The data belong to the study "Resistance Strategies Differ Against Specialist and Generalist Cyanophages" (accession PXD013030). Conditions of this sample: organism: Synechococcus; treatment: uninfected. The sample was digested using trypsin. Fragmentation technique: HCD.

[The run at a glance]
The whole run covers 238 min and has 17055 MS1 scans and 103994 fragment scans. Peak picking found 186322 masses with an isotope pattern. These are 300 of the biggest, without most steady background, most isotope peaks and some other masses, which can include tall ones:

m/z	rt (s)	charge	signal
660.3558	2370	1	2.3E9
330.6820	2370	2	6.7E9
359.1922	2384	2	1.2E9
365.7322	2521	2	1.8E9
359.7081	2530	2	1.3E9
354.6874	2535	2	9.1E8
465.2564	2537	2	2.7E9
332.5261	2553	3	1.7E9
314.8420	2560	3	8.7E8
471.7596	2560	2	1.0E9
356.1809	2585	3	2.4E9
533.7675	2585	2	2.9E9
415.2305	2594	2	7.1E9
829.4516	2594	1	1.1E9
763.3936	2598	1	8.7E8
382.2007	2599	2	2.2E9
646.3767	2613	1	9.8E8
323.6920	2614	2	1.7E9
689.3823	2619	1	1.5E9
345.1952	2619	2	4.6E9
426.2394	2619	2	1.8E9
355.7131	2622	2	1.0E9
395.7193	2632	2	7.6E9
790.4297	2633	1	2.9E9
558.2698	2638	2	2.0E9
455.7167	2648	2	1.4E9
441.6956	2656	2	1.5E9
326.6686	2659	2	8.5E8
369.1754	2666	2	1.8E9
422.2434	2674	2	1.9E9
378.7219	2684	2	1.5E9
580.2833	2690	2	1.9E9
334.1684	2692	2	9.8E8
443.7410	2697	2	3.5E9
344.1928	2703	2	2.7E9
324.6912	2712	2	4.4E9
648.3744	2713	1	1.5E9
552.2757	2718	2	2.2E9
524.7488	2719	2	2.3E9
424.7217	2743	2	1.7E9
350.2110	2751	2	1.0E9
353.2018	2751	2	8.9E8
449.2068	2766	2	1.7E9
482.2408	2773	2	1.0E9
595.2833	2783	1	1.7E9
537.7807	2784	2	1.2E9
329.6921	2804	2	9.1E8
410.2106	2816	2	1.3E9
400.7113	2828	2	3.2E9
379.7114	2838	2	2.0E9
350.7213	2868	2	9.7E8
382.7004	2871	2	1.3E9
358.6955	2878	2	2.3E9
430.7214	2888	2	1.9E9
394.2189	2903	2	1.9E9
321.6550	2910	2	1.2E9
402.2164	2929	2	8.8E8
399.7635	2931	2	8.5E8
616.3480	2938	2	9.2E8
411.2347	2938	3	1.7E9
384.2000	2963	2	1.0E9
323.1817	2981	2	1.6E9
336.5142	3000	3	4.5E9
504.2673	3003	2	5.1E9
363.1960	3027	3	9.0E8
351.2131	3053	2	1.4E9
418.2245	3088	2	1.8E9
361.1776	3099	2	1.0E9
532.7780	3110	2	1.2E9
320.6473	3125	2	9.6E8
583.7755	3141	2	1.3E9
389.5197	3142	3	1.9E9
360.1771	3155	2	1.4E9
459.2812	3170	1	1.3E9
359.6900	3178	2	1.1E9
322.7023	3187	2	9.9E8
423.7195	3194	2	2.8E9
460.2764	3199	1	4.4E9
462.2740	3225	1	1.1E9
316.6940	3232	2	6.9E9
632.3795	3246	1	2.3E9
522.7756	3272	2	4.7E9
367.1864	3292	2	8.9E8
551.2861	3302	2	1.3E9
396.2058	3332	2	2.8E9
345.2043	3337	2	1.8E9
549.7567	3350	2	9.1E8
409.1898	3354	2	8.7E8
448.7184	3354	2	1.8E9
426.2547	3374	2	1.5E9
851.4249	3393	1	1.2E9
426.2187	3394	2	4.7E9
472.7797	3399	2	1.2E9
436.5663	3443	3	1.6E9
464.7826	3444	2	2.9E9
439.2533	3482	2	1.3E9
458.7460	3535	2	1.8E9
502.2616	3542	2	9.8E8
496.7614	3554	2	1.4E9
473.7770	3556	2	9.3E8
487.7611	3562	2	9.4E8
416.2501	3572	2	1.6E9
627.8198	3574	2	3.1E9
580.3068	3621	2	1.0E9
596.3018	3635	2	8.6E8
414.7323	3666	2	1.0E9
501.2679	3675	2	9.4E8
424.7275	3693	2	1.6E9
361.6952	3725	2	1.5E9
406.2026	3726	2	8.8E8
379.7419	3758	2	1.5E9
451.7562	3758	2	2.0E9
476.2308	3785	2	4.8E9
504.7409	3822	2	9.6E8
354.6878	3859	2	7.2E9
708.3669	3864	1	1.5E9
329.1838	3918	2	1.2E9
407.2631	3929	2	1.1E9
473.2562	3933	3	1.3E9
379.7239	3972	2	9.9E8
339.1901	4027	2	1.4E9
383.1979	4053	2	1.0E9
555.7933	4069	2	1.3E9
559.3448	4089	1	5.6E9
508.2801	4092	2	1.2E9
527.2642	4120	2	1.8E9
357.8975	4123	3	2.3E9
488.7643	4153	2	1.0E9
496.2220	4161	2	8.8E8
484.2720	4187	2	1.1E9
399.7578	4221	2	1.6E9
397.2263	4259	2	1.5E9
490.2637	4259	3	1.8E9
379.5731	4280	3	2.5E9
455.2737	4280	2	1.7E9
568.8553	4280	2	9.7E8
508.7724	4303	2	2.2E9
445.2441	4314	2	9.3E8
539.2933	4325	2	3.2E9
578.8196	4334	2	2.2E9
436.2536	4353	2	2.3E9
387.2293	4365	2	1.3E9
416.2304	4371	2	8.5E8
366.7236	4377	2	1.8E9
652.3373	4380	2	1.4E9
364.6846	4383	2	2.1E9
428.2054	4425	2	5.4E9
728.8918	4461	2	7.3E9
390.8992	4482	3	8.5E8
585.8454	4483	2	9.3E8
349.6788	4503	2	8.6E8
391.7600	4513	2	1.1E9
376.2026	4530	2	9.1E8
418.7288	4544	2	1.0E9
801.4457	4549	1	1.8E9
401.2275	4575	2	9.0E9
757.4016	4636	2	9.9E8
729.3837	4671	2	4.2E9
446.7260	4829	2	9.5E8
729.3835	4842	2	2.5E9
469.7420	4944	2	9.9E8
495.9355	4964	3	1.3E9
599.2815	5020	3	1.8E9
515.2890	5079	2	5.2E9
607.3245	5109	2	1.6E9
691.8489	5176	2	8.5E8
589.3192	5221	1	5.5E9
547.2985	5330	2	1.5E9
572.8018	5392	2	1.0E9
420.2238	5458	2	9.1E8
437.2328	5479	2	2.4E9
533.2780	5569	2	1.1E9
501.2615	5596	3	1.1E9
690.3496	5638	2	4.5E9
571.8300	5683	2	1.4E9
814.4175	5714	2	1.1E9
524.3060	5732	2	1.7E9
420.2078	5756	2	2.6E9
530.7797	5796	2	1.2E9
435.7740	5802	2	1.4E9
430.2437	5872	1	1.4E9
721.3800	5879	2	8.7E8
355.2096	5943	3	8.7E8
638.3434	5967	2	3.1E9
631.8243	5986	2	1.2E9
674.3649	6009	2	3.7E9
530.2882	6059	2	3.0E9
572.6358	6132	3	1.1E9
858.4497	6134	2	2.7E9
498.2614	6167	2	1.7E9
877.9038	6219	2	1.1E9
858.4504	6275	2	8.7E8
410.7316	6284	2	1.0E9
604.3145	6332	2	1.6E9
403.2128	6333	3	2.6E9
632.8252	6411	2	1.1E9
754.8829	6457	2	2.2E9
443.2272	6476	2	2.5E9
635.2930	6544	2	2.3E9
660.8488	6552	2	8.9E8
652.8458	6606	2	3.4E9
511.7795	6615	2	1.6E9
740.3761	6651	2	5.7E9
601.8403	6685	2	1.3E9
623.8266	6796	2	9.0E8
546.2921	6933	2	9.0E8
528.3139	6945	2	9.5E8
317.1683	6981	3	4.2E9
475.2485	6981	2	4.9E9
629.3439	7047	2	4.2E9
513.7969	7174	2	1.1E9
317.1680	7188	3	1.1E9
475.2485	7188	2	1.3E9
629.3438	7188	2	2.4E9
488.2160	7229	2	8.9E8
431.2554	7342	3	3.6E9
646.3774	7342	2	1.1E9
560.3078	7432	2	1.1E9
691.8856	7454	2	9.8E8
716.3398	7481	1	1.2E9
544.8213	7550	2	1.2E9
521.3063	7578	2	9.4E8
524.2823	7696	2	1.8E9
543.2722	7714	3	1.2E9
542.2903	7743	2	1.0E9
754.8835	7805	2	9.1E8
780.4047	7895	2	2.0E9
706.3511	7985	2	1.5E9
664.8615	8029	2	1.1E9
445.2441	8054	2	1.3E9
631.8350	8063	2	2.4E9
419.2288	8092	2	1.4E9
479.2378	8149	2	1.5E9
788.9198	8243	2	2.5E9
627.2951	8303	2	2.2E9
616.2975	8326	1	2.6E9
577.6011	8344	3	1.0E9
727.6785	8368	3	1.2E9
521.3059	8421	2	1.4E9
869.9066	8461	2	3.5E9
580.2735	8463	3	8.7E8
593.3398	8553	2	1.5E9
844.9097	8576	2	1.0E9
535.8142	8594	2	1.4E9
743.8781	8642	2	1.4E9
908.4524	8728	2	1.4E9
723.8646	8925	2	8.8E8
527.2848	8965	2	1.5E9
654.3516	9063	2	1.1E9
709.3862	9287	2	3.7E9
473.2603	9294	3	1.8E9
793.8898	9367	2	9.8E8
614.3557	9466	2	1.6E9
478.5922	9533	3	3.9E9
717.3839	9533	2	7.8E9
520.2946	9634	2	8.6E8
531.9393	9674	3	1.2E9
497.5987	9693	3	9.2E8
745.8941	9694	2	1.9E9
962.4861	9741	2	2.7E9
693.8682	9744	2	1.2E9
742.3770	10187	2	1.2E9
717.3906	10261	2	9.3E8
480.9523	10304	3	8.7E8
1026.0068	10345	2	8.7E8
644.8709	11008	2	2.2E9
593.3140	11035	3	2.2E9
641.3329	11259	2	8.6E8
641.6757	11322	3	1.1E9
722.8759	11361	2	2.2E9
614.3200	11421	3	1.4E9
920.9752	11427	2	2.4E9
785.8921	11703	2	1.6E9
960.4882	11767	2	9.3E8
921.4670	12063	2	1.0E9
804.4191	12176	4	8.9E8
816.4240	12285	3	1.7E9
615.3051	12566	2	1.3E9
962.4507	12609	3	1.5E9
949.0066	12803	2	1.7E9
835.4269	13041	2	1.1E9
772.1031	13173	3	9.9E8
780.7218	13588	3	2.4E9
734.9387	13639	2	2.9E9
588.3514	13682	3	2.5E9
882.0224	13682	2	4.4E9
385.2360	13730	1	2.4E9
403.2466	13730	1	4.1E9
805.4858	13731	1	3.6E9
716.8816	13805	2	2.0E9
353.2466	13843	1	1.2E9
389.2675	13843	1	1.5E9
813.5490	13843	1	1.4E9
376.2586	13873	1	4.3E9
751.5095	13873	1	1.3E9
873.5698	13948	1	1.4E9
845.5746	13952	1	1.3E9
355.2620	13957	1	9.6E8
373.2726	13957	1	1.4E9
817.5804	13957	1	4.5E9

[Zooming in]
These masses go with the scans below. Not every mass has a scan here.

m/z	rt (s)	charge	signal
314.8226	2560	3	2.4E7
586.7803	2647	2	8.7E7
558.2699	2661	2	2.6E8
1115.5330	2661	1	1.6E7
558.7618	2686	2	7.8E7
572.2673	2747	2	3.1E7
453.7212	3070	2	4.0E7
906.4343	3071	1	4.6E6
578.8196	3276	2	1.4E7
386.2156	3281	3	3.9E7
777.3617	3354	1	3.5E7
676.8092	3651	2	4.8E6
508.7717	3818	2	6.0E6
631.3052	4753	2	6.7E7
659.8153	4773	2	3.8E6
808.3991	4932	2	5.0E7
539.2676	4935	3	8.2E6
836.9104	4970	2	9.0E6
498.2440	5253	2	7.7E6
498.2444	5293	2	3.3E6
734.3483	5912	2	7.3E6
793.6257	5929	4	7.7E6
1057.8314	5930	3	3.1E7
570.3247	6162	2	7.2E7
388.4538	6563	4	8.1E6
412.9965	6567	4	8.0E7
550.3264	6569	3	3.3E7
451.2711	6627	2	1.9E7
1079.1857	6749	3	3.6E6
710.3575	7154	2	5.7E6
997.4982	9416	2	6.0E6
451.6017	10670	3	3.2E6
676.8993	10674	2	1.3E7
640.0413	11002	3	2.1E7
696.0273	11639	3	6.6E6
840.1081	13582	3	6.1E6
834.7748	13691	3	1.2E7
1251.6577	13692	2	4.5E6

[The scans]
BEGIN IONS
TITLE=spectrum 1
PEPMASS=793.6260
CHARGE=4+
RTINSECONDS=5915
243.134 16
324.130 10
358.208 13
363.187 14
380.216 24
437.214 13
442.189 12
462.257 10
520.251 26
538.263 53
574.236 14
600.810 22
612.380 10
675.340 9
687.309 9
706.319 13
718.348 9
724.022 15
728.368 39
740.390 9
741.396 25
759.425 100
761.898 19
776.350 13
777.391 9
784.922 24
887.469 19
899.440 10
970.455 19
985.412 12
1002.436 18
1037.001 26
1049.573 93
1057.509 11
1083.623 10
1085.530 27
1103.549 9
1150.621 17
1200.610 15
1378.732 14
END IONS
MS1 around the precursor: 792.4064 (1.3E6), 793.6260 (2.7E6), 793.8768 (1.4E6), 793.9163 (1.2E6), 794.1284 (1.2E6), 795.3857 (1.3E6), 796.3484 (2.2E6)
Matches:
* IEDSEISNNPPGSTKEDASPSEQPTVVSEK (confidence 0.90)
Peaks accounted for: 759.425 is y7 | 1085.530 is y21++ | 1037.001 is y20++ | 380.216 is y7++ | 600.810 is y11++ | 1002.436 is b9 | 243.134 is b2 | 724.022 is y21+++ | 1200.610 is y11 | 574.236 is b5 | 363.187 is y3 | 985.412 is b9-NH3 | 462.257 is y4 | 1103.549 is y10
Likely interfering peptide: HADLTPPGADQPIVR, 2+, precursor 793.92. Ions: 324.130 is b3 | 437.214 is b4 | 538.263 is b5 | 612.380 is y5 | 1049.573 is y10 | 1150.621 is y11 | 1378.732 is y13

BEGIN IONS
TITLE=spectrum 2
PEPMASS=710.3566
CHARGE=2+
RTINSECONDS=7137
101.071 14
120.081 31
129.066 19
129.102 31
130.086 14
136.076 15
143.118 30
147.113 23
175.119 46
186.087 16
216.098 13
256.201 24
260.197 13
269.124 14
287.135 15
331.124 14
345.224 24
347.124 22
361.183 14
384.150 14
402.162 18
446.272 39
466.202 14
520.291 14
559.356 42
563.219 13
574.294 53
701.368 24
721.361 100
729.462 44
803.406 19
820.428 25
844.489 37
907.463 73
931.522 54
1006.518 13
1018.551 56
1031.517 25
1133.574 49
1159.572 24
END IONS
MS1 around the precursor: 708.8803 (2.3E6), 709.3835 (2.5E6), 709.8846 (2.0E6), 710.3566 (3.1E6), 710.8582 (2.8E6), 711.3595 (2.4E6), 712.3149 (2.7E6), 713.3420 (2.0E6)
Matches:
* AGGTDSSDGLLTAVR (confidence 0.99)
Peaks accounted for: 1018.551 is y10 | 931.522 is y9 | 1133.574 is y11 | 175.119 is y1 | 729.462 is y7 | 559.356 is y5 | 446.272 is y4 | 844.489 is y8 | 345.224 is y3 | 129.066 is b2 | 402.162 is b5 | 186.087 is b3 | 287.135 is b4 | 331.124 is int. GGTD | 101.071 is a2 | 269.124 is b4-H2O | 384.150 is b5-H2O | 216.098 is int. GGT

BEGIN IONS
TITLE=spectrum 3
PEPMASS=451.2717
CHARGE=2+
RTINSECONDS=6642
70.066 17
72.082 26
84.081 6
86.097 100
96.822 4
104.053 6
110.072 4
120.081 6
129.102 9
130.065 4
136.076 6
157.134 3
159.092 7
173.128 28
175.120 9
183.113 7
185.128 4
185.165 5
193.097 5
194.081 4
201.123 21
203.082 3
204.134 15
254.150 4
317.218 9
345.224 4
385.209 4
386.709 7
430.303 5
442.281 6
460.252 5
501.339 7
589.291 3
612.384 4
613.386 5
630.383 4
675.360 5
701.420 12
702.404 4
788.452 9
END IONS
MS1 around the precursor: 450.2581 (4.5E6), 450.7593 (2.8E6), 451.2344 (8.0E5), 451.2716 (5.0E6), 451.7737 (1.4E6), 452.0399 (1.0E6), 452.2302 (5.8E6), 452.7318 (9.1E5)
Matches:
* AEAVTLIGK (confidence 0.55)
Peaks accounted for: 86.097 is imm. L/I | 173.128 is int. VT-CO | 72.082 is imm. V | 201.123 is int. VT | 204.134 is y2 | 129.102 is y1-H2O | 317.218 is y3 | 183.113 is int. VT-H2O | 84.081 is imm. K-NH3 | 613.386 is y6-NH3 | 430.303 is y4

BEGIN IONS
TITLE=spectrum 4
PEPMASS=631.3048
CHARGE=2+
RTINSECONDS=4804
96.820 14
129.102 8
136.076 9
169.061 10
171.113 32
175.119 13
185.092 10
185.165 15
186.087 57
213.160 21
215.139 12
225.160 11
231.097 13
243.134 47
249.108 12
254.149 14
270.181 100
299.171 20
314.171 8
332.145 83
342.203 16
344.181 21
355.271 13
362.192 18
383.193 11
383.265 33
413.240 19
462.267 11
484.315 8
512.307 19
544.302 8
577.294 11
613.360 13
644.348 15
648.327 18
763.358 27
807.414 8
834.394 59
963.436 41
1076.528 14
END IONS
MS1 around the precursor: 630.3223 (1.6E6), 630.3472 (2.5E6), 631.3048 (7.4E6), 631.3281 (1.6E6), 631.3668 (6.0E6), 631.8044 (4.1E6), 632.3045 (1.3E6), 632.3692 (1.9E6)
Matches:
* ANLEADADVTSR (confidence 0.99)
Peaks accounted for: 834.394 is y8 | 186.087 is b2 | 963.436 is y9 | 763.358 is y7 | 299.171 is b3 | 648.327 is y6 | 1076.528 is y10 | 175.119 is y1 | 462.267 is y4 | 577.294 is y5 | 169.061 is b2-NH3 | 314.171 is int. LEA

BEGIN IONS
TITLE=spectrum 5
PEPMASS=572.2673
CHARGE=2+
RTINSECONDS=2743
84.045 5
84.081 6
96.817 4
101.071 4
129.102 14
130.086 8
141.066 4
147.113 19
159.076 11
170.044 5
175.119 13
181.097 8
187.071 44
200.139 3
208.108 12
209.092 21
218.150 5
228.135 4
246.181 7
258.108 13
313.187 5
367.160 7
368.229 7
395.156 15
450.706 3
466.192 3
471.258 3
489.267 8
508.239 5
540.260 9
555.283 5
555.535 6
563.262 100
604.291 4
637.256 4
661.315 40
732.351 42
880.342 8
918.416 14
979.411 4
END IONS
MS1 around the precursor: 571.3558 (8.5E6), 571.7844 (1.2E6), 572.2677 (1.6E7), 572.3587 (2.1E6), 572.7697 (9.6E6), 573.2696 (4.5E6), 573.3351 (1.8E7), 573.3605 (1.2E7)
Matches:
* QPGEAGDS[Formyl]QVK (confidence 0.90)
Peaks accounted for: 563.262 is precursor-H2O++ | 187.071 is int. GE | 732.351 is y7 | 661.315 is y6 | 209.092 is b2-NH3 | 147.113 is y1 | 395.156 is b4-NH3 | 918.416 is y9 | 129.102 is y1-H2O | 258.108 is int. GEA | 208.108 is b2-H2O | 159.076 is int. GE-CO | 130.086 is y1-NH3 | 489.267 is y4 | 880.342 is b9-H2O | 246.181 is y2 | 84.081 is imm. K-NH3 | 84.045 is imm. E-H2O | 508.239 is y10++ | 637.256 is b7-H2O | 604.291 is y5 | 979.411 is b10-H2O | 228.135 is int. QV | 101.071 is a1 | 200.139 is int. QV-CO | 466.192 is b5-NH3 | 471.258 is y4-H2O | 450.706 is y9-H2O++

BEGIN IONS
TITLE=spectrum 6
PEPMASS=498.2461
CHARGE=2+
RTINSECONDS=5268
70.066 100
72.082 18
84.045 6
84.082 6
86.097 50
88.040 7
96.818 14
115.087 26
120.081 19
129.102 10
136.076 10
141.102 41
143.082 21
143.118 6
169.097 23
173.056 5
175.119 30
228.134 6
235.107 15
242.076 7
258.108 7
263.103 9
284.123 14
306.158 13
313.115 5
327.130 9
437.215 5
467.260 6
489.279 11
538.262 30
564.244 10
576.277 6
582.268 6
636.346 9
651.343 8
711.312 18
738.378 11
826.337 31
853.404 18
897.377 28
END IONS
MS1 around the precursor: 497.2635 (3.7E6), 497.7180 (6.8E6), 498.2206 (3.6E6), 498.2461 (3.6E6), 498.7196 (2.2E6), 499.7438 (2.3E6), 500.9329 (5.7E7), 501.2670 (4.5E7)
Matches:
* AADSITFDR (confidence 0.90)
Peaks accounted for: 86.097 is imm. L/I | 175.119 is y1 | 538.262 is y4 | 115.087 is a2 | 143.082 is b2 | 120.081 is imm. F | 853.404 is y7 | 738.378 is y6 | 327.130 is b4-H2O | 651.343 is y5 | 88.040 is imm. D | 258.108 is b3 | 437.215 is y3

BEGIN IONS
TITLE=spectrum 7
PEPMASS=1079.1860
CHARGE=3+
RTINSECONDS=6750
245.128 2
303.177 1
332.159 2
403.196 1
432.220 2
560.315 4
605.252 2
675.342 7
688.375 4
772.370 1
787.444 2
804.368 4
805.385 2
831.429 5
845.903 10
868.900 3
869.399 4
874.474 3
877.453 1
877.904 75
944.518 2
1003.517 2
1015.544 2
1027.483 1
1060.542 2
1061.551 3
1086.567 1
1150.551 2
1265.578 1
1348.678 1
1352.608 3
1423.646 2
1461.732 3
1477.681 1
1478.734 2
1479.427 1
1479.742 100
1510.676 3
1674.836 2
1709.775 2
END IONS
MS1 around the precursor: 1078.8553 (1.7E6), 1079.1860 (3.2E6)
Matches: no reliable match

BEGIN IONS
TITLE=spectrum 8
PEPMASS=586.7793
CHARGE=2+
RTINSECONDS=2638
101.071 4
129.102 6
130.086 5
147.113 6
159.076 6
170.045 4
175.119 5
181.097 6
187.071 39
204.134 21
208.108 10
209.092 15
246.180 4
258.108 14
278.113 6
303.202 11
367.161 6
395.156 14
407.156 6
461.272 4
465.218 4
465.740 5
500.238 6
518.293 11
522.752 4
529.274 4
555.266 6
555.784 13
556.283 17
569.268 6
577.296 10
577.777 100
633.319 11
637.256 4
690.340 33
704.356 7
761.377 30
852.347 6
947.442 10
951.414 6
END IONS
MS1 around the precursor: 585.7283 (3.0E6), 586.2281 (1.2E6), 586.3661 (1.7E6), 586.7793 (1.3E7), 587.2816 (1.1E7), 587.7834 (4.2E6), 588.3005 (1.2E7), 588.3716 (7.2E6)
Matches:
* QPGEAGD[Carbamidomethyl]SQVK (confidence 0.25)
* QPGEAGDSQVK[Carbamidomethyl] (confidence 0.15)
Localization is not certain.
Peaks accounted for, assuming the first: 577.777 is precursor-H2O++ | 187.071 is int. GE | 690.340 is y6 | 761.377 is y7 | 209.092 is b2-NH3 | 258.108 is int. GEA | 395.156 is b4-NH3 | 633.319 is y5 | 947.442 is y9 | 208.108 is b2-H2O | 159.076 is int. GE-CO | 129.102 is y1-H2O | 147.113 is y1 | 130.086 is y1-NH3 | 522.752 is y10++ | 246.180 is y2 | 101.071 is a1 | 461.272 is y4

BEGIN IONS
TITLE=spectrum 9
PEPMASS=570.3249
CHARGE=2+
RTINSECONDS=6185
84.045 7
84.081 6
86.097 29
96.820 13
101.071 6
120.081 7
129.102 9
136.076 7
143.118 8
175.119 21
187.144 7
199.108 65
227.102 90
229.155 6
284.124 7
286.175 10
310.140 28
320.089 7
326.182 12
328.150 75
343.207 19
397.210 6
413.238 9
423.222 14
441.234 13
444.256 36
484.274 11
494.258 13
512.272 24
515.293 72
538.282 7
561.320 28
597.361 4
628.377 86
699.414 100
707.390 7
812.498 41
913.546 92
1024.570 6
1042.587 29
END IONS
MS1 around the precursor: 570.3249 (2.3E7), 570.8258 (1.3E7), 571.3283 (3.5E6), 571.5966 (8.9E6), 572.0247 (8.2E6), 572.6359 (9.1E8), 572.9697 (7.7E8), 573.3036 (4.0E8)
Matches:
* PETLALATPAR (confidence 0.99)
Peaks accounted for: 699.414 is y7 | 913.546 is y9 | 227.102 is b2 | 628.377 is y6 | 328.150 is b3 | 515.293 is y5 | 199.108 is a2 | 812.498 is y8 | 444.256 is y4 | 1042.587 is y10 | 86.097 is imm. L/I | 561.320 is precursor-H2O++ | 310.140 is b3-H2O | 512.272 is b5 | 175.119 is y1 | 343.207 is y3 | 423.222 is b4-H2O | 441.234 is b4 | 494.258 is b5-H2O | 326.182 is y3-NH3 | 484.274 is a5 | 286.175 is int. TLA | 413.238 is a4 | 84.045 is imm. E-H2O | 1024.570 is y10-H2O

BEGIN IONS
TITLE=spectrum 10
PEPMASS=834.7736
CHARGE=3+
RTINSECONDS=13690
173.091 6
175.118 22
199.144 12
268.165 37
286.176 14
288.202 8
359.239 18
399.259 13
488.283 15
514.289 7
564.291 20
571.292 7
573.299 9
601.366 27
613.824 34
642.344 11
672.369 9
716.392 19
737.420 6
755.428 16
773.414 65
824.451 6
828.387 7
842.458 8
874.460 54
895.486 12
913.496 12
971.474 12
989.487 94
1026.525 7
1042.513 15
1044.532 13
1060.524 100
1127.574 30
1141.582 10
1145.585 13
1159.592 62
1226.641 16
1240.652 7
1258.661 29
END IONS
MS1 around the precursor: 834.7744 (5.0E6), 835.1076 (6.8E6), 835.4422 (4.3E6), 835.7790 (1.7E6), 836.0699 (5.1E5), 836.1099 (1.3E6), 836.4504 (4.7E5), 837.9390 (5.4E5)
Matches:
* ATLLDQLSAMTVVVADTGDLEAIR (confidence 0.99)
Peaks accounted for: 1060.524 is y10 | 989.487 is y9 | 773.414 is y7 | 1159.592 is y11 | 874.460 is y8 | 268.165 is b3-H2O | 1127.574 is b11-H2O | 1258.661 is y12 | 601.366 is y5 | 175.118 is y1 | 716.392 is y6 | 359.239 is y3 | 755.428 is b7 | 1226.641 is b12-H2O | 488.283 is y4 | 1042.513 is y10-H2O | 286.176 is b3 | 399.259 is b4 | 1044.532 is b10 | 1145.585 is b11 | 913.496 is b9 | 895.486 is b9-H2O | 971.474 is y9-H2O | 199.144 is int. VV | 642.344 is b6 | 1141.582 is y11-H2O | 288.202 is y2 | 842.458 is b8 | 1240.652 is y12-H2O | 1026.525 is b10-H2O | 571.292 is y11-H2O++ | 514.289 is b5 | 737.420 is b7-H2O | 824.451 is b8-H2O | 173.091 is b2

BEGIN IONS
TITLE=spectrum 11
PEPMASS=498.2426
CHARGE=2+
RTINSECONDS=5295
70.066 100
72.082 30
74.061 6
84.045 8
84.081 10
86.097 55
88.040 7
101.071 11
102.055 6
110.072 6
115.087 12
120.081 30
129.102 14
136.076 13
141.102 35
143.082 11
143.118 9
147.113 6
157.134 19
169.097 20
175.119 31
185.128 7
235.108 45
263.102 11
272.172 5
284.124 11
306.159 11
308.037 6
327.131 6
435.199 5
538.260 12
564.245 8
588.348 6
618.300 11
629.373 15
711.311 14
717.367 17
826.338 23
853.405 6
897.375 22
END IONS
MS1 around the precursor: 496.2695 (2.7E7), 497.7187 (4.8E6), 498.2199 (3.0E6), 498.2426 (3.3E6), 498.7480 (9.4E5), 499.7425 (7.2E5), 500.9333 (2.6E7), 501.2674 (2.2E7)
Same precursor as scan 6 and at about the same time. The peaks in common include that scan's b2, y1, y4 and y7.
Matches:
* AADSITFDR (confidence 0.90)
Peaks accounted for: 86.097 is imm. L/I | 175.119 is y1 | 120.081 is imm. F | 538.260 is y4 | 115.087 is a2 | 143.082 is b2 | 88.040 is imm. D | 853.405 is y7 | 327.131 is b4-H2O | 74.061 is imm. T

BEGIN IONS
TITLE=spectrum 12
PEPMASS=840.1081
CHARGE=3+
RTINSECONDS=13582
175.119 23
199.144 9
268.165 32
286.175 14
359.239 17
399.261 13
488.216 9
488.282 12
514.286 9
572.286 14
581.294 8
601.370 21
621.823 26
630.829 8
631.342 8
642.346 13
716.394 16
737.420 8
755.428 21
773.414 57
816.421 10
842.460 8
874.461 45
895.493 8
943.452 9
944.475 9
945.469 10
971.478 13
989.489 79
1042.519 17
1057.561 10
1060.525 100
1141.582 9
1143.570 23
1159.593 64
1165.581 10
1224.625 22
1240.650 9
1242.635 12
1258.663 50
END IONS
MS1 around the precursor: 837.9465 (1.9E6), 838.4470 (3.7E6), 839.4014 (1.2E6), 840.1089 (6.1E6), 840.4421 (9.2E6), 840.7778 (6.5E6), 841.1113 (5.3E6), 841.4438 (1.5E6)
Against scan 10, the neutral mass is about 16.00 Da heavier. The peaks in common include scan 10's y4, y5, y6, y7, y8, y9, y11 and y12. Moved by the same mass: scan 10's b10 to 1060.525.
Matches:
* ATLLDQLSAM[Oxidation]TVVVADTGDLEAIR (confidence 0.99)
Peaks accounted for: 1060.525 is b10 | 989.489 is y9 | 1159.593 is y11 | 773.414 is y7 | 1258.663 is y12 | 874.461 is y8 | 268.165 is b3-H2O | 1143.570 is b11-H2O | 175.119 is y1 | 601.370 is y5 | 755.428 is b7 | 359.239 is y3 | 1042.519 is b10-H2O | 716.394 is y6 | 286.175 is b3 | 642.346 is b6 | 971.478 is y9-H2O | 399.261 is b4 | 488.282 is y4 | 1242.635 is b12-H2O | 816.421 is y23+++ | 514.286 is b5 | 1240.650 is y12-H2O | 199.144 is int. VV | 1141.582 is y11-H2O | 737.420 is b7-H2O | 842.460 is b8 | 895.493 is b9-H2O

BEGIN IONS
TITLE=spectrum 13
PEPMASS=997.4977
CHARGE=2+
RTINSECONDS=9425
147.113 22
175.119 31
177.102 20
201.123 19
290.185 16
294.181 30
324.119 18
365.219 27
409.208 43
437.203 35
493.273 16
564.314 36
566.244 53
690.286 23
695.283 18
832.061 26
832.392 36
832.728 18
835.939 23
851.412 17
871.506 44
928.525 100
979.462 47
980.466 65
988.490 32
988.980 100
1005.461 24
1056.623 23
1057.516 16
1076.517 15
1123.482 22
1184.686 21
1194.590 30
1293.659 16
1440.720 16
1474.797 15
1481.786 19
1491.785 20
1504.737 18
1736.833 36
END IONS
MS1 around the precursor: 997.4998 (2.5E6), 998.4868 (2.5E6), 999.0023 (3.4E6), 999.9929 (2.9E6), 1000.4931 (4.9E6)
Matches:
* [Gln->pyro-Glu]-QPDLEEDQKGPPIAQAFK (confidence 0.99)
Peaks accounted for: 928.525 is y9 | 988.980 is precursor-NH3++ | 566.244 is b5 | 871.506 is y8 | 409.208 is a4 | 564.314 is y5 | 437.203 is b4 | 988.490 is precursor-H2O++ | 294.181 is y2 | 365.219 is y3 | 1056.623 is y10 | 835.939 is y15++ | 1123.482 is b10 | 147.113 is y1 | 1184.686 is y11 | 324.119 is b3 | 695.283 is b6 | 493.273 is y4

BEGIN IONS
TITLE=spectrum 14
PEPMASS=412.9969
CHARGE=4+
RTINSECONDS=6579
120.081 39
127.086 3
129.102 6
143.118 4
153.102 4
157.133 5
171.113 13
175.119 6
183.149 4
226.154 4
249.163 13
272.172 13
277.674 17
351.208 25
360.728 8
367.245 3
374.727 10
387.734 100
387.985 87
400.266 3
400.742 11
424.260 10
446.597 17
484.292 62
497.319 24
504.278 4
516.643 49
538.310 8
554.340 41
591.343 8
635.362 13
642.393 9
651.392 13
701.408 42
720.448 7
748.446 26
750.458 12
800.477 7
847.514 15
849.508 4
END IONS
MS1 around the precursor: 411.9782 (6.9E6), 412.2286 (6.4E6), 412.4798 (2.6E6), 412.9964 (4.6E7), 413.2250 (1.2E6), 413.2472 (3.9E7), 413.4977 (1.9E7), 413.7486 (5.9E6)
Matches:
* TPLRPGGGIVFGPKPR (confidence 0.99)
Peaks accounted for: 387.734 is y15++++ | 387.985 is y15++++ iso1 | 484.292 is y14+++ | 516.643 is y15+++ | 701.408 is y6 | 554.340 is y5 | 120.081 is imm. F | 351.208 is y6++ | 497.319 is y4 | 277.674 is y5++ | 446.597 is y13+++ | 249.163 is y4++ | 272.172 is y2 | 171.113 is a2 | 400.742 is y7++ | 591.343 is y12++ | 800.477 is y7 | 175.119 is y1 | 226.154 is int. PK | 367.245 is int. PLR | 400.266 is y3

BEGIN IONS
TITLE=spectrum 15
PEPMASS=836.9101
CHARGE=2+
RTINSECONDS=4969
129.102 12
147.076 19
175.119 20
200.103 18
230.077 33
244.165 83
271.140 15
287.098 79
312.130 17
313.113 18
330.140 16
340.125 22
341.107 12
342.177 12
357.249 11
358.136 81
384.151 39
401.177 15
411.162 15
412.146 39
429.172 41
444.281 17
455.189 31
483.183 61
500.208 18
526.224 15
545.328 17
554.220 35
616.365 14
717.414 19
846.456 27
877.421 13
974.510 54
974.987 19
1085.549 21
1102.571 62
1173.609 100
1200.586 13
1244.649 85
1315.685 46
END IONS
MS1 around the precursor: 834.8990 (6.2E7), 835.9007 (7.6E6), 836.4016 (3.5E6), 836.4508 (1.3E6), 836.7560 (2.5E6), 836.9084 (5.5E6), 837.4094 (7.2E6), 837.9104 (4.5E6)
Matches:
* GD[Carbamidomethyl]GAAAAQQETATSLPK (confidence 0.55)
* [Carbamidomethyl]-GDGAAAAQQETATSLPK (confidence 0.05)
Localization is not certain.
Peaks accounted for, assuming the first: 1173.609 is y11 | 1244.649 is y12 | 244.165 is y2 | 358.136 is b4 | 287.098 is b3 | 1102.571 is y10 | 974.510 is y9 | 1315.685 is y13 | 429.172 is b5 | 230.077 is b2 | 846.456 is y8 | 340.125 is b4-H2O | 1085.549 is y10-NH3 | 717.414 is y7 | 200.103 is int. AQ | 500.208 is b6 | 545.328 is y5 | 444.281 is y4 | 330.140 is a4 | 271.140 is int. AAQ | 411.162 is b5-H2O | 401.177 is a5 | 616.365 is y6 | 342.177 is int. AAAQ | 129.102 is y1-H2O | 357.249 is y3

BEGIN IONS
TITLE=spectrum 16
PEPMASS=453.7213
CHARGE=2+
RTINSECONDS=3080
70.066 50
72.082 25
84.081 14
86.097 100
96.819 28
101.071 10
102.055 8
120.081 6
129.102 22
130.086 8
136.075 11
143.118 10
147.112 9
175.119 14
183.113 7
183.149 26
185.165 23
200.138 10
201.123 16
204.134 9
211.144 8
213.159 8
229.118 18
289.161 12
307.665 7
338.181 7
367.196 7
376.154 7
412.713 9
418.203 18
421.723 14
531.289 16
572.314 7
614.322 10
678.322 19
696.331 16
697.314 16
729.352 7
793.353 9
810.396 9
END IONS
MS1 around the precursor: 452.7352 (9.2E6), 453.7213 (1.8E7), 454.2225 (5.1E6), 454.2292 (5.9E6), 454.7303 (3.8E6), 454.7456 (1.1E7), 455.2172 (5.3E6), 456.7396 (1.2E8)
Matches:
* LDM[Oxidation]IENR (confidence 0.99)
Peaks accounted for: 86.097 is imm. L/I | 678.322 is y5 | 418.203 is y3 | 229.118 is b2 | 201.123 is a2 | 531.289 is y4 | 175.119 is y1 | 421.723 is precursor-CH4SO++ | 289.161 is y2 | 614.322 is y5-CH4SO | 793.353 is y6 | 102.055 is imm. E | 729.352 is y6-CH4SO | 376.154 is b3

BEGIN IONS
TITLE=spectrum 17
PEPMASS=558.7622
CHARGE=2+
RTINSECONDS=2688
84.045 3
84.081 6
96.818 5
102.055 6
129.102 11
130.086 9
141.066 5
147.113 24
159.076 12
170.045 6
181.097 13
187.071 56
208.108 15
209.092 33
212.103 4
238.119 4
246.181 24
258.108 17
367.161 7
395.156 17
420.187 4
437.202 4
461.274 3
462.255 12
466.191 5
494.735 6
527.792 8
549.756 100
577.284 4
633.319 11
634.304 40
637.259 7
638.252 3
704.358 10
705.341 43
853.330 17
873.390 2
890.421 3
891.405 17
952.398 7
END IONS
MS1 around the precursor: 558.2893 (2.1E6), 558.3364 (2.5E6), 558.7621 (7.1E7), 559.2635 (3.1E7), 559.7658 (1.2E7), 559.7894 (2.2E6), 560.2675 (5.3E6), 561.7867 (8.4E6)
Against scan 5, this peptide measures about 27.01 Da lighter. Recurring here: scan 5's y1 and y2. Moved by the same mass: that scan's y4 to 462.255, y5 to 577.284, y6 to 634.304, y7 to 705.341, y9 to 891.405.
Matches:
* QPGEAGDSQ[Deamidated]VK (confidence 0.98)
Peaks accounted for: 549.756 is precursor-H2O++ | 187.071 is int. GE | 705.341 is y7 | 634.304 is y6 | 209.092 is b2-NH3 | 147.113 is y1 | 246.181 is y2 | 891.405 is y9 | 258.108 is int. GEA | 395.156 is b4-NH3 | 853.330 is b9-H2O | 208.108 is b2-H2O | 462.255 is y4 | 159.076 is int. GE-CO | 129.102 is y1-H2O | 130.086 is y1-NH3 | 637.259 is b7-H2O | 952.398 is b10-H2O | 102.055 is imm. E | 494.735 is y10++ | 84.081 is imm. K-NH3 | 466.191 is b5-NH3 | 577.284 is y5 | 437.202 is y9-H2O++ | 84.045 is imm. E-H2O | 873.390 is y9-H2O

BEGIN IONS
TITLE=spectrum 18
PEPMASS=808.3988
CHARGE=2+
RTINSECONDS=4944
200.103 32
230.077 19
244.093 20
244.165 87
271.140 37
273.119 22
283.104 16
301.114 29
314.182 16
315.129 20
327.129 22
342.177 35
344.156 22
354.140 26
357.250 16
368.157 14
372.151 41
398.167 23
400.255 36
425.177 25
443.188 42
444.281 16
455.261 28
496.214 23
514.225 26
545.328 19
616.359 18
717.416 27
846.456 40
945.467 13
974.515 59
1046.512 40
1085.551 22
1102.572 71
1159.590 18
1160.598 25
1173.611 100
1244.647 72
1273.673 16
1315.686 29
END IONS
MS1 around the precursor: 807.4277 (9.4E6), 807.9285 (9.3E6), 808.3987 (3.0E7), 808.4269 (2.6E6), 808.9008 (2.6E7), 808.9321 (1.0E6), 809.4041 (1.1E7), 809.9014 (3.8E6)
Matches:
* GDGAAAAQQETATSLPK (confidence 0.99)
Peaks accounted for: 1173.611 is y11 | 244.165 is y2 | 1244.647 is y12 | 1102.572 is y10 | 974.515 is y9 | 443.188 is b6 | 372.151 is b5 | 846.456 is y8 | 271.140 is int. AAQ | 342.177 is int. AAAQ | 200.103 is int. AQ | 301.114 is b4 | 1315.686 is y13 | 717.416 is y7 | 514.225 is b7 | 354.140 is b5-H2O | 425.177 is b6-H2O | 496.214 is b7-H2O | 344.156 is a5 | 273.119 is a4 | 1085.551 is y10-NH3 | 315.129 is int. DGAA | 244.093 is int. DGA | 545.328 is y5 | 230.077 is b3 | 283.104 is b4-H2O | 444.281 is y4 | 357.250 is y3

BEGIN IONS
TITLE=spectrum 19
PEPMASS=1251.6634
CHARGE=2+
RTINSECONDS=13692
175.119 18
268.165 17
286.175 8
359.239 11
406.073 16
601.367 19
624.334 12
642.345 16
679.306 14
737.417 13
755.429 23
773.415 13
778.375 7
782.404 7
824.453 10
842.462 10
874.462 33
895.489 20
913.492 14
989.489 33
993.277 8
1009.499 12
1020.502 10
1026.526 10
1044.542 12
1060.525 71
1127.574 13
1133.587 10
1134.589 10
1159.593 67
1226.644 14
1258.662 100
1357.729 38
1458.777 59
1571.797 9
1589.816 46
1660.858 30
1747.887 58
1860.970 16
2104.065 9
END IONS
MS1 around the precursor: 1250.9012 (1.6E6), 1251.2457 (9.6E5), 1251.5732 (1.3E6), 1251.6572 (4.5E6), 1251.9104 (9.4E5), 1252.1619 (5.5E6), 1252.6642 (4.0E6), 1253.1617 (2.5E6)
The same neutral mass as scan 10, at another charge and at about the same time. The peaks in common include scan 10's y3, y5, y7, y8, y9, y10, y11 and y12.
Matches:
* ATLLDQLSAMTVVVADTGDLEAIR (confidence 0.99)
Peaks accounted for: 1258.662 is y12 | 1060.525 is y10 | 1159.593 is y11 | 1458.777 is y14 | 1747.887 is y17 | 1589.816 is y15 | 1357.729 is y13 | 874.462 is y8 | 989.489 is y9 | 1660.858 is y16 | 755.429 is b7 | 895.489 is b9-H2O | 601.367 is y5 | 175.119 is y1 | 268.165 is b3-H2O | 1860.970 is y18 | 642.345 is b6 | 913.492 is b9 | 1226.644 is b12-H2O | 737.417 is b7-H2O | 1127.574 is b11-H2O | 773.415 is y7 | 1044.542 is b10 | 624.334 is b6-H2O | 359.239 is y3 | 824.453 is b8-H2O | 1026.526 is b10-H2O | 842.462 is b8 | 2104.065 is y20 | 1571.797 is y15-H2O | 286.175 is b3

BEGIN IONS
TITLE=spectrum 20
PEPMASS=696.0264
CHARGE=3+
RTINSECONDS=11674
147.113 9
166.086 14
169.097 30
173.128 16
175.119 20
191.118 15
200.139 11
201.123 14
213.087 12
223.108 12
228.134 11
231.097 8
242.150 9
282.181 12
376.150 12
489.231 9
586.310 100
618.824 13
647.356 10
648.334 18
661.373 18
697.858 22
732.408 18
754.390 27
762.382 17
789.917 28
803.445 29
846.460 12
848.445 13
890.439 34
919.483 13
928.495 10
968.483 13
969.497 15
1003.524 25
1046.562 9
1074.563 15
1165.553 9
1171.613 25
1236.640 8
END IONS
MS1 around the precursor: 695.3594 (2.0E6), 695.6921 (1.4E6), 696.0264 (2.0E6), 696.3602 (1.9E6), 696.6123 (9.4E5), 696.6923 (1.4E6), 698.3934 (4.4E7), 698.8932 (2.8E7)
Matches: unassigned

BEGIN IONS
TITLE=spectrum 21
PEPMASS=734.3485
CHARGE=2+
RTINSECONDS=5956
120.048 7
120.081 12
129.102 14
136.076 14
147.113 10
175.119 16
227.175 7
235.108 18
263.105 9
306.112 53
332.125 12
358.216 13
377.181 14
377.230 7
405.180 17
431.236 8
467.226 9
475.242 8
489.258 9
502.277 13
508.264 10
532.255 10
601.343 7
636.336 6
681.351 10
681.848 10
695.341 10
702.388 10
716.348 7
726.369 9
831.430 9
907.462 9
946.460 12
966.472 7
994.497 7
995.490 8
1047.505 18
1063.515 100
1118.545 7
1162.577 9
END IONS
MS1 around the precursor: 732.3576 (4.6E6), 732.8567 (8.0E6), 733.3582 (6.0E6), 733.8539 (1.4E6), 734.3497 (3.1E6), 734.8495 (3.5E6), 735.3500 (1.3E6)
Matches:
* TGM[Oxidation]VPSGWSATTTR (confidence 0.85)
Peaks accounted for: 1063.515 is y10 | 306.112 is b3 | 405.180 is b4 | 175.119 is y1 | 532.255 is y10++ | 1162.577 is y11 | 966.472 is y9 | 636.336 is y6

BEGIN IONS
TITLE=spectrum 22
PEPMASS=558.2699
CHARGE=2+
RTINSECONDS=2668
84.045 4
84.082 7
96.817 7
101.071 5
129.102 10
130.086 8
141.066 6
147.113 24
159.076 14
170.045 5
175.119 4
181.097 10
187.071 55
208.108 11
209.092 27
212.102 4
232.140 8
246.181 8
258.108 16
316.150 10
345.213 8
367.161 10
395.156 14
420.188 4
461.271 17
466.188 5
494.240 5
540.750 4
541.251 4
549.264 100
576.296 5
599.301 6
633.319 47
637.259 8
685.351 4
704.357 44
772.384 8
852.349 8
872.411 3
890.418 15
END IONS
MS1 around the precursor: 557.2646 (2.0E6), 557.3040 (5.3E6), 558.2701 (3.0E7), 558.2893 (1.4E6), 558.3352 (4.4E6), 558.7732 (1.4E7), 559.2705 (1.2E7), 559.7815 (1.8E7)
Against scan 17, the neutral mass is about 0.98 Da lighter. Shared peaks include that scan's y1 and y2. Shifted by that mass: that scan's y4 to 461.271, y5 to 576.296, y6 to 633.319, y7 to 704.357, y9 to 890.418.
Matches:
* QPGEAGDSQVK (confidence 0.99)
Peaks accounted for: 549.264 is precursor-H2O++ | 187.071 is int. GE | 633.319 is y6 | 704.357 is y7 | 209.092 is b2-NH3 | 147.113 is y1 | 461.271 is y4 | 258.108 is int. GEA | 890.418 is y9 | 395.156 is b4-NH3 | 159.076 is int. GE-CO | 208.108 is b2-H2O | 129.102 is y1-H2O | 246.181 is y2 | 852.349 is b9-H2O | 637.259 is b7-H2O | 130.086 is y1-NH3 | 84.082 is imm. K-NH3 | 466.188 is b5-NH3 | 101.071 is a1 | 576.296 is y5 | 494.240 is y10++ | 84.045 is imm. E-H2O | 872.411 is y9-H2O

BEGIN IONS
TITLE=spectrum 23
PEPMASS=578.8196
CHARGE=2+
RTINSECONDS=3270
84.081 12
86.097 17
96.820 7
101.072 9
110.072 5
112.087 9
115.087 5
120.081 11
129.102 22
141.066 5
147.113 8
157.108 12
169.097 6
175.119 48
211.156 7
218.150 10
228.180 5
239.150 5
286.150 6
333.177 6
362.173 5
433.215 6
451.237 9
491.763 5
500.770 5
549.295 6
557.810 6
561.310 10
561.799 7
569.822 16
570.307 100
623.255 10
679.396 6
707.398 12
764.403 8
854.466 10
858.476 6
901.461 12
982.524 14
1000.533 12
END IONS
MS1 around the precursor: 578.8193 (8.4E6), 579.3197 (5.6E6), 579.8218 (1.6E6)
Matches:
* RVHGSGLFQR (confidence 0.99)
Peaks accounted for: 570.307 is precursor-NH3++ | 175.119 is y1 | 86.097 is imm. L/I | 569.822 is precursor-H2O++ | 982.524 is b9 | 1000.533 is y9 | 707.398 is b7 | 157.108 is y1-H2O | 901.461 is y8 | 120.081 is imm. F | 854.466 is b8 | 101.072 is imm. Q | 112.087 is imm. R-NH3 | 451.237 is y8++ | 764.403 is y7 | 286.150 is y2-NH3 | 433.215 is y3-NH3 | 679.396 is a7 | 228.180 is a2 | 491.763 is b9++ | 110.072 is imm. H | 500.770 is y9++ | 239.150 is b2-NH3

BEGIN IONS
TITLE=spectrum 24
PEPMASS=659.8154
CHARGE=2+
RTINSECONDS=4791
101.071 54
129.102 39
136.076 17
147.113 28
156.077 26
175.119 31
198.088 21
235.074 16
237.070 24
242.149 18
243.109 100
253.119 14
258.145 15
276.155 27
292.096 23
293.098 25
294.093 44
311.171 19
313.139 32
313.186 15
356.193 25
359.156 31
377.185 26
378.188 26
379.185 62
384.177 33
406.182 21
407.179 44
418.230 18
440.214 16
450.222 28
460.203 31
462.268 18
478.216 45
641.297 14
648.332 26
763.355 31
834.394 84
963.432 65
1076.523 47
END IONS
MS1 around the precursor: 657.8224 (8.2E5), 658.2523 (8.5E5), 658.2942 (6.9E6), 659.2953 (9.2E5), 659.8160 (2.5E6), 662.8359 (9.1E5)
Compared with scan 4, this peptide measures about 57.02 Da heavier. Recurring here: that scan's y1, y4, y6, y7, y8, y9 and y10. Shifted by that mass: that scan's b2 to 243.109, b3 to 356.193.
Matches:
* [Carbamidomethyl]-ANLEADADVTSR (confidence 0.65)
Peaks accounted for: 243.109 is b2 | 834.394 is y8 | 963.432 is y9 | 101.071 is a1 | 1076.523 is y10 | 175.119 is y1 | 763.355 is y7 | 648.332 is y6 | 356.193 is b3 | 462.268 is y4

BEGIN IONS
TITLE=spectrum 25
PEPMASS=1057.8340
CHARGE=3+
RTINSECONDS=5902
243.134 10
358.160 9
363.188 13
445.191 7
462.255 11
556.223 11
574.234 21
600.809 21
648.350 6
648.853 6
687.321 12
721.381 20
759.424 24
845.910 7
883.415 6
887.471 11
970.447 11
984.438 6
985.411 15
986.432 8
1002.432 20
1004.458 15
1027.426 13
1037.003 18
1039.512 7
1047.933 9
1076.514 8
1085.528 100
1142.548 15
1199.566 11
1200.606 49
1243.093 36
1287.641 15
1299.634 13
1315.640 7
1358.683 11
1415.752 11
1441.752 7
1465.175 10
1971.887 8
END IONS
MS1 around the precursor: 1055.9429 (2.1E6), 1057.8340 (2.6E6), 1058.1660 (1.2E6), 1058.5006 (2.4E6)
Same neutral mass as scan 1, in a different charge state and at about the same time. Recurring here: that scan's b9, y3, y4, y7, y11, y11++, y20++ and y21++.
Matches:
* IEDSEISNNPPGSTKEDASPSEQPTVVSEK (confidence 0.99)
Peaks accounted for: 1085.528 is y21++ | 1200.606 is y11 | 1243.093 is y24++ | 759.424 is y7 | 600.809 is y11++ | 574.234 is b5 | 1002.432 is b9 | 1037.003 is y20++ | 985.411 is b9-NH3 | 1142.548 is y22++ | 1287.641 is y12 | 363.188 is y3 | 1299.634 is y25++ | 687.321 is b6 | 1358.683 is y13 | 887.471 is y8 | 556.223 is b5-H2O | 1199.566 is y23++ | 462.255 is y4 | 1465.175 is y28++ | 243.134 is b2 | 358.160 is b3 | 986.432 is b19++ | 1076.514 is y21-H2O++ | 1971.887 is b19 | 445.191 is b4 | 984.438 is b9-H2O

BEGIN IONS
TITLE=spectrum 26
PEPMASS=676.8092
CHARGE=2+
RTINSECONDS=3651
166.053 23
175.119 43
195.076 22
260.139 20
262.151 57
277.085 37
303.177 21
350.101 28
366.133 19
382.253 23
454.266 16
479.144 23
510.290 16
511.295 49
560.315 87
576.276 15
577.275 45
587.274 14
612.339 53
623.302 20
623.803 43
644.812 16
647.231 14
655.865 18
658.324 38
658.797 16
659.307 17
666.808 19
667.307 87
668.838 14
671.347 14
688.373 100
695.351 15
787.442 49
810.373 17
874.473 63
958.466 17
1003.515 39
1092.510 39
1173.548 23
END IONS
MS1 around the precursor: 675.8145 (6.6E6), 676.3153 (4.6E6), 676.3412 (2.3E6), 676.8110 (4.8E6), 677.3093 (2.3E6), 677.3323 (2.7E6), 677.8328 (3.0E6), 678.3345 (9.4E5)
Matches:
* SDM[Oxidation]ESVQGSIQR (confidence 0.99)
Peaks accounted for: 688.373 is y6 | 560.315 is y5 | 874.473 is y8 | 787.442 is y7 | 175.119 is y1 | 1003.515 is y9 | 350.101 is b3 | 479.144 is b4 | 303.177 is y2 | 644.812 is precursor-CH4SO++ | 671.347 is y6-NH3 | 647.231 is b6-H2O

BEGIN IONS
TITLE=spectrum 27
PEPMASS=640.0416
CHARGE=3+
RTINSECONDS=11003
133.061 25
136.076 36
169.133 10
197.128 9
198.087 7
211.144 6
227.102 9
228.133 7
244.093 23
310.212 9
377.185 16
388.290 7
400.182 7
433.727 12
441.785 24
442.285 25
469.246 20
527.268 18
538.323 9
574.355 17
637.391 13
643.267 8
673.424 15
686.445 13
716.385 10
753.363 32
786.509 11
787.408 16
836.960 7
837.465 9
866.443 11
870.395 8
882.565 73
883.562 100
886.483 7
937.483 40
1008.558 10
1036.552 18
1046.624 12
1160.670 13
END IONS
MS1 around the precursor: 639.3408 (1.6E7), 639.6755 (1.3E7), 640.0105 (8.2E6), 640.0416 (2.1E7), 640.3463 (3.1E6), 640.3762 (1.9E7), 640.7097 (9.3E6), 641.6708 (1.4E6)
Matches:
* RQNQPEIAVPVLVEVVK (confidence 0.90)
Peaks accounted for: 882.565 is y8 | 937.483 is b8 | 753.363 is b6 | 442.285 is y8++ iso1 | 441.785 is y8++ | 469.246 is b8++ | 527.268 is b4 | 1036.552 is b9 | 377.185 is b6++ | 637.391 is int. PVLVEV | 686.445 is y6 | 433.727 is b7++ | 866.443 is b7 | 1008.558 is a9 | 538.323 is int. PVLVE | 310.212 is int. PVL

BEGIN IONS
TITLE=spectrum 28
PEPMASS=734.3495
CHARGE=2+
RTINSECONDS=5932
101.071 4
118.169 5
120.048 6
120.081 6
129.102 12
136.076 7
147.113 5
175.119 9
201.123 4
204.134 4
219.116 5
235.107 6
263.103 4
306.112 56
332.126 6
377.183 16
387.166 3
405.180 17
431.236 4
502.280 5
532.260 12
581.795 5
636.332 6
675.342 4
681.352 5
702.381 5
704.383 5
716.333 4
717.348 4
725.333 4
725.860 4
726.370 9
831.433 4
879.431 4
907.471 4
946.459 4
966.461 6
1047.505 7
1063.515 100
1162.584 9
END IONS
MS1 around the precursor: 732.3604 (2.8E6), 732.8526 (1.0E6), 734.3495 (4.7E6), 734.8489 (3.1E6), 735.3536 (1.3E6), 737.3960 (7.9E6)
Same precursor as scan 21 and at about the same time. Shared peaks include that scan's b3, b4, y1, y6, y9, y10, y10++ and y11.
Matches:
* TGM[Oxidation]VPSGWSATTTR (confidence 0.90)
Peaks accounted for: 1063.515 is y10 | 306.112 is b3 | 405.180 is b4 | 377.183 is a4 | 532.260 is y10++ | 1162.584 is y11 | 175.119 is y1 | 966.461 is y9 | 636.332 is y6 | 581.795 is y11++ | 879.431 is y8 | 387.166 is b4-H2O

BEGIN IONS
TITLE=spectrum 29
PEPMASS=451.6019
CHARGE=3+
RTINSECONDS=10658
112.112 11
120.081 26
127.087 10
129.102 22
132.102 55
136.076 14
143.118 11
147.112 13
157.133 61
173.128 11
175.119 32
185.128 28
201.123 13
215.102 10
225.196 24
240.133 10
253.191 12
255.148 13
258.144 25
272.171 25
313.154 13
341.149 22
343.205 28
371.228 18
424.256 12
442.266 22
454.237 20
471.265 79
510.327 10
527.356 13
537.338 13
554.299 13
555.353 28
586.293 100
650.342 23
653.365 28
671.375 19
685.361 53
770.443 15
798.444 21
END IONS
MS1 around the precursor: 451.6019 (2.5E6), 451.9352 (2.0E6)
Matches:
* ALLSGLLVDQAPR (confidence 0.99)
Peaks accounted for: 586.293 is y5 | 471.265 is y4 | 157.133 is a2 | 685.361 is y6 | 175.119 is y1 | 343.205 is y3 | 185.128 is b2 | 555.353 is b6 | 272.171 is y2 | 258.144 is int. LSG | 442.266 is b5 | 798.444 is y7 | 454.237 is y4-NH3 | 371.228 is int. LLSG | 527.356 is a6 | 255.148 is y2-NH3 | 537.338 is b6-H2O | 201.123 is int. LS | 424.256 is b5-H2O | 173.128 is int. LS-CO | 240.133 is int. LSG-H2O | 215.102 is int. VD

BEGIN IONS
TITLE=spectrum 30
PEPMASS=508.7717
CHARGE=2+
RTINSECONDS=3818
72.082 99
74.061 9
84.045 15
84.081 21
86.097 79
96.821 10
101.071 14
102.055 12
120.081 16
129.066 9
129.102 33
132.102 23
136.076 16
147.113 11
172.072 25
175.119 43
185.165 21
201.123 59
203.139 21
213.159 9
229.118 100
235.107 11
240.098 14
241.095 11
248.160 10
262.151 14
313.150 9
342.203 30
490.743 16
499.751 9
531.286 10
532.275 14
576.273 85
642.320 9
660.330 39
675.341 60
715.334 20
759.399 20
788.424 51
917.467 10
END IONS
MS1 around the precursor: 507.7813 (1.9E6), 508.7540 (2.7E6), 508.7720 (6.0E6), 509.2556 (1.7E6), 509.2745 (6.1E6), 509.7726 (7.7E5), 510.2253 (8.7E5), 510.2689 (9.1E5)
Matches:
* VELVGQESR (confidence 0.99)
Peaks accounted for: 229.118 is b2 | 72.082 is imm. V | 576.273 is y5 | 86.097 is imm. L/I | 675.341 is y6 | 201.123 is a2 | 788.424 is y7 | 175.119 is y1 | 342.203 is b3 | 185.165 is int. LV-CO | 84.045 is imm. E-H2O | 262.151 is y2 | 101.071 is imm. Q | 102.055 is imm. E | 917.467 is y8 | 213.159 is int. LV

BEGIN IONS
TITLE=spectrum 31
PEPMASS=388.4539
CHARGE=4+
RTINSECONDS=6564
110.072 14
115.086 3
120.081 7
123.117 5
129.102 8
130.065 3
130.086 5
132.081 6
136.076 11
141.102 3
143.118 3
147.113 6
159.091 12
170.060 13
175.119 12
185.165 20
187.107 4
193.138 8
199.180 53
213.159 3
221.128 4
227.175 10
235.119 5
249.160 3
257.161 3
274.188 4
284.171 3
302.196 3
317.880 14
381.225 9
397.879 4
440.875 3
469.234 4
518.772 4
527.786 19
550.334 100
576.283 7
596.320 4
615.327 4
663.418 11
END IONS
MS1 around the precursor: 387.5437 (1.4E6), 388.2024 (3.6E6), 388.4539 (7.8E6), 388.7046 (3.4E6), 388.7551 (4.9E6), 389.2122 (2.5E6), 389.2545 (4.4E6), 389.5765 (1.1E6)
Matches:
* VIWDVGHQAYPHK at M+1 (confidence 0.98)
Peaks accounted for: 185.165 is a2 | 110.072 is imm. H | 159.091 is imm. W | 136.076 is imm. Y | 381.225 is y3 | 129.102 is y1-H2O | 576.283 is y10++ | 147.113 is y1 | 130.086 is y1-NH3 | 615.327 is y5 | 469.234 is y8++ | 518.772 is y9++ | 213.159 is b2 | 284.171 is y2

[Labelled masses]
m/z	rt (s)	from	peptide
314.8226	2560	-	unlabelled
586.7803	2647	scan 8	QPGEAGD[Carbamidomethyl]SQVK (only a guess)
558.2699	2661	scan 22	QPGEAGDSQVK
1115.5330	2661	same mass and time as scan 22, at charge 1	QPGEAGDSQVK
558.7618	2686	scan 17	QPGEAGDSQ[Deamidated]VK
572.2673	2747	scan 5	QPGEAGDS[Formyl]QVK
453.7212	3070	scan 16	LDM[Oxidation]IENR
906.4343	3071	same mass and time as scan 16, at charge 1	LDM[Oxidation]IENR
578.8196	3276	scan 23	RVHGSGLFQR
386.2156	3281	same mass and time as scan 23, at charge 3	RVHGSGLFQR
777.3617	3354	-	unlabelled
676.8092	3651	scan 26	SDM[Oxidation]ESVQGSIQR
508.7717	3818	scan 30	VELVGQESR
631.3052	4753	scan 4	ANLEADADVTSR
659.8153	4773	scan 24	[Carbamidomethyl]-ANLEADADVTSR (uncertain)
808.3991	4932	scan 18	GDGAAAAQQETATSLPK
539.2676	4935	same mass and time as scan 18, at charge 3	GDGAAAAQQETATSLPK
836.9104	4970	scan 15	GD[Carbamidomethyl]GAAAAQQETATSLPK (uncertain)
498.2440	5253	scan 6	AADSITFDR
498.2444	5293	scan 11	AADSITFDR
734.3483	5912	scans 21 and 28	TGM[Oxidation]VPSGWSATTTR
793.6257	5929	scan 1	IEDSEISNNPPGSTKEDASPSEQPTVVSEK
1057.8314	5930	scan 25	IEDSEISNNPPGSTKEDASPSEQPTVVSEK
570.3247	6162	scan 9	PETLALATPAR
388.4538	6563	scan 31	VIWDVGHQAYPHK at M+1
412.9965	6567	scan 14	TPLRPGGGIVFGPKPR
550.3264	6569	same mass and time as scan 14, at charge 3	TPLRPGGGIVFGPKPR
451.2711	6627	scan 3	AEAVTLIGK (uncertain)
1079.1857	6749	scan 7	unlabelled
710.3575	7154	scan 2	AGGTDSSDGLLTAVR
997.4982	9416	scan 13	[Gln->pyro-Glu]-QPDLEEDQKGPPIAQAFK
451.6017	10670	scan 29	ALLSGLLVDQAPR
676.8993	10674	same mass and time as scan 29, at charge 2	ALLSGLLVDQAPR
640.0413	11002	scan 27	RQNQPEIAVPVLVEVVK
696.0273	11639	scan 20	unlabelled
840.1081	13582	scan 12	ATLLDQLSAM[Oxidation]TVVVADTGDLEAIR
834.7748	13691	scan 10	ATLLDQLSAMTVVVADTGDLEAIR
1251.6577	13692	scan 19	ATLLDQLSAMTVVVADTGDLEAIR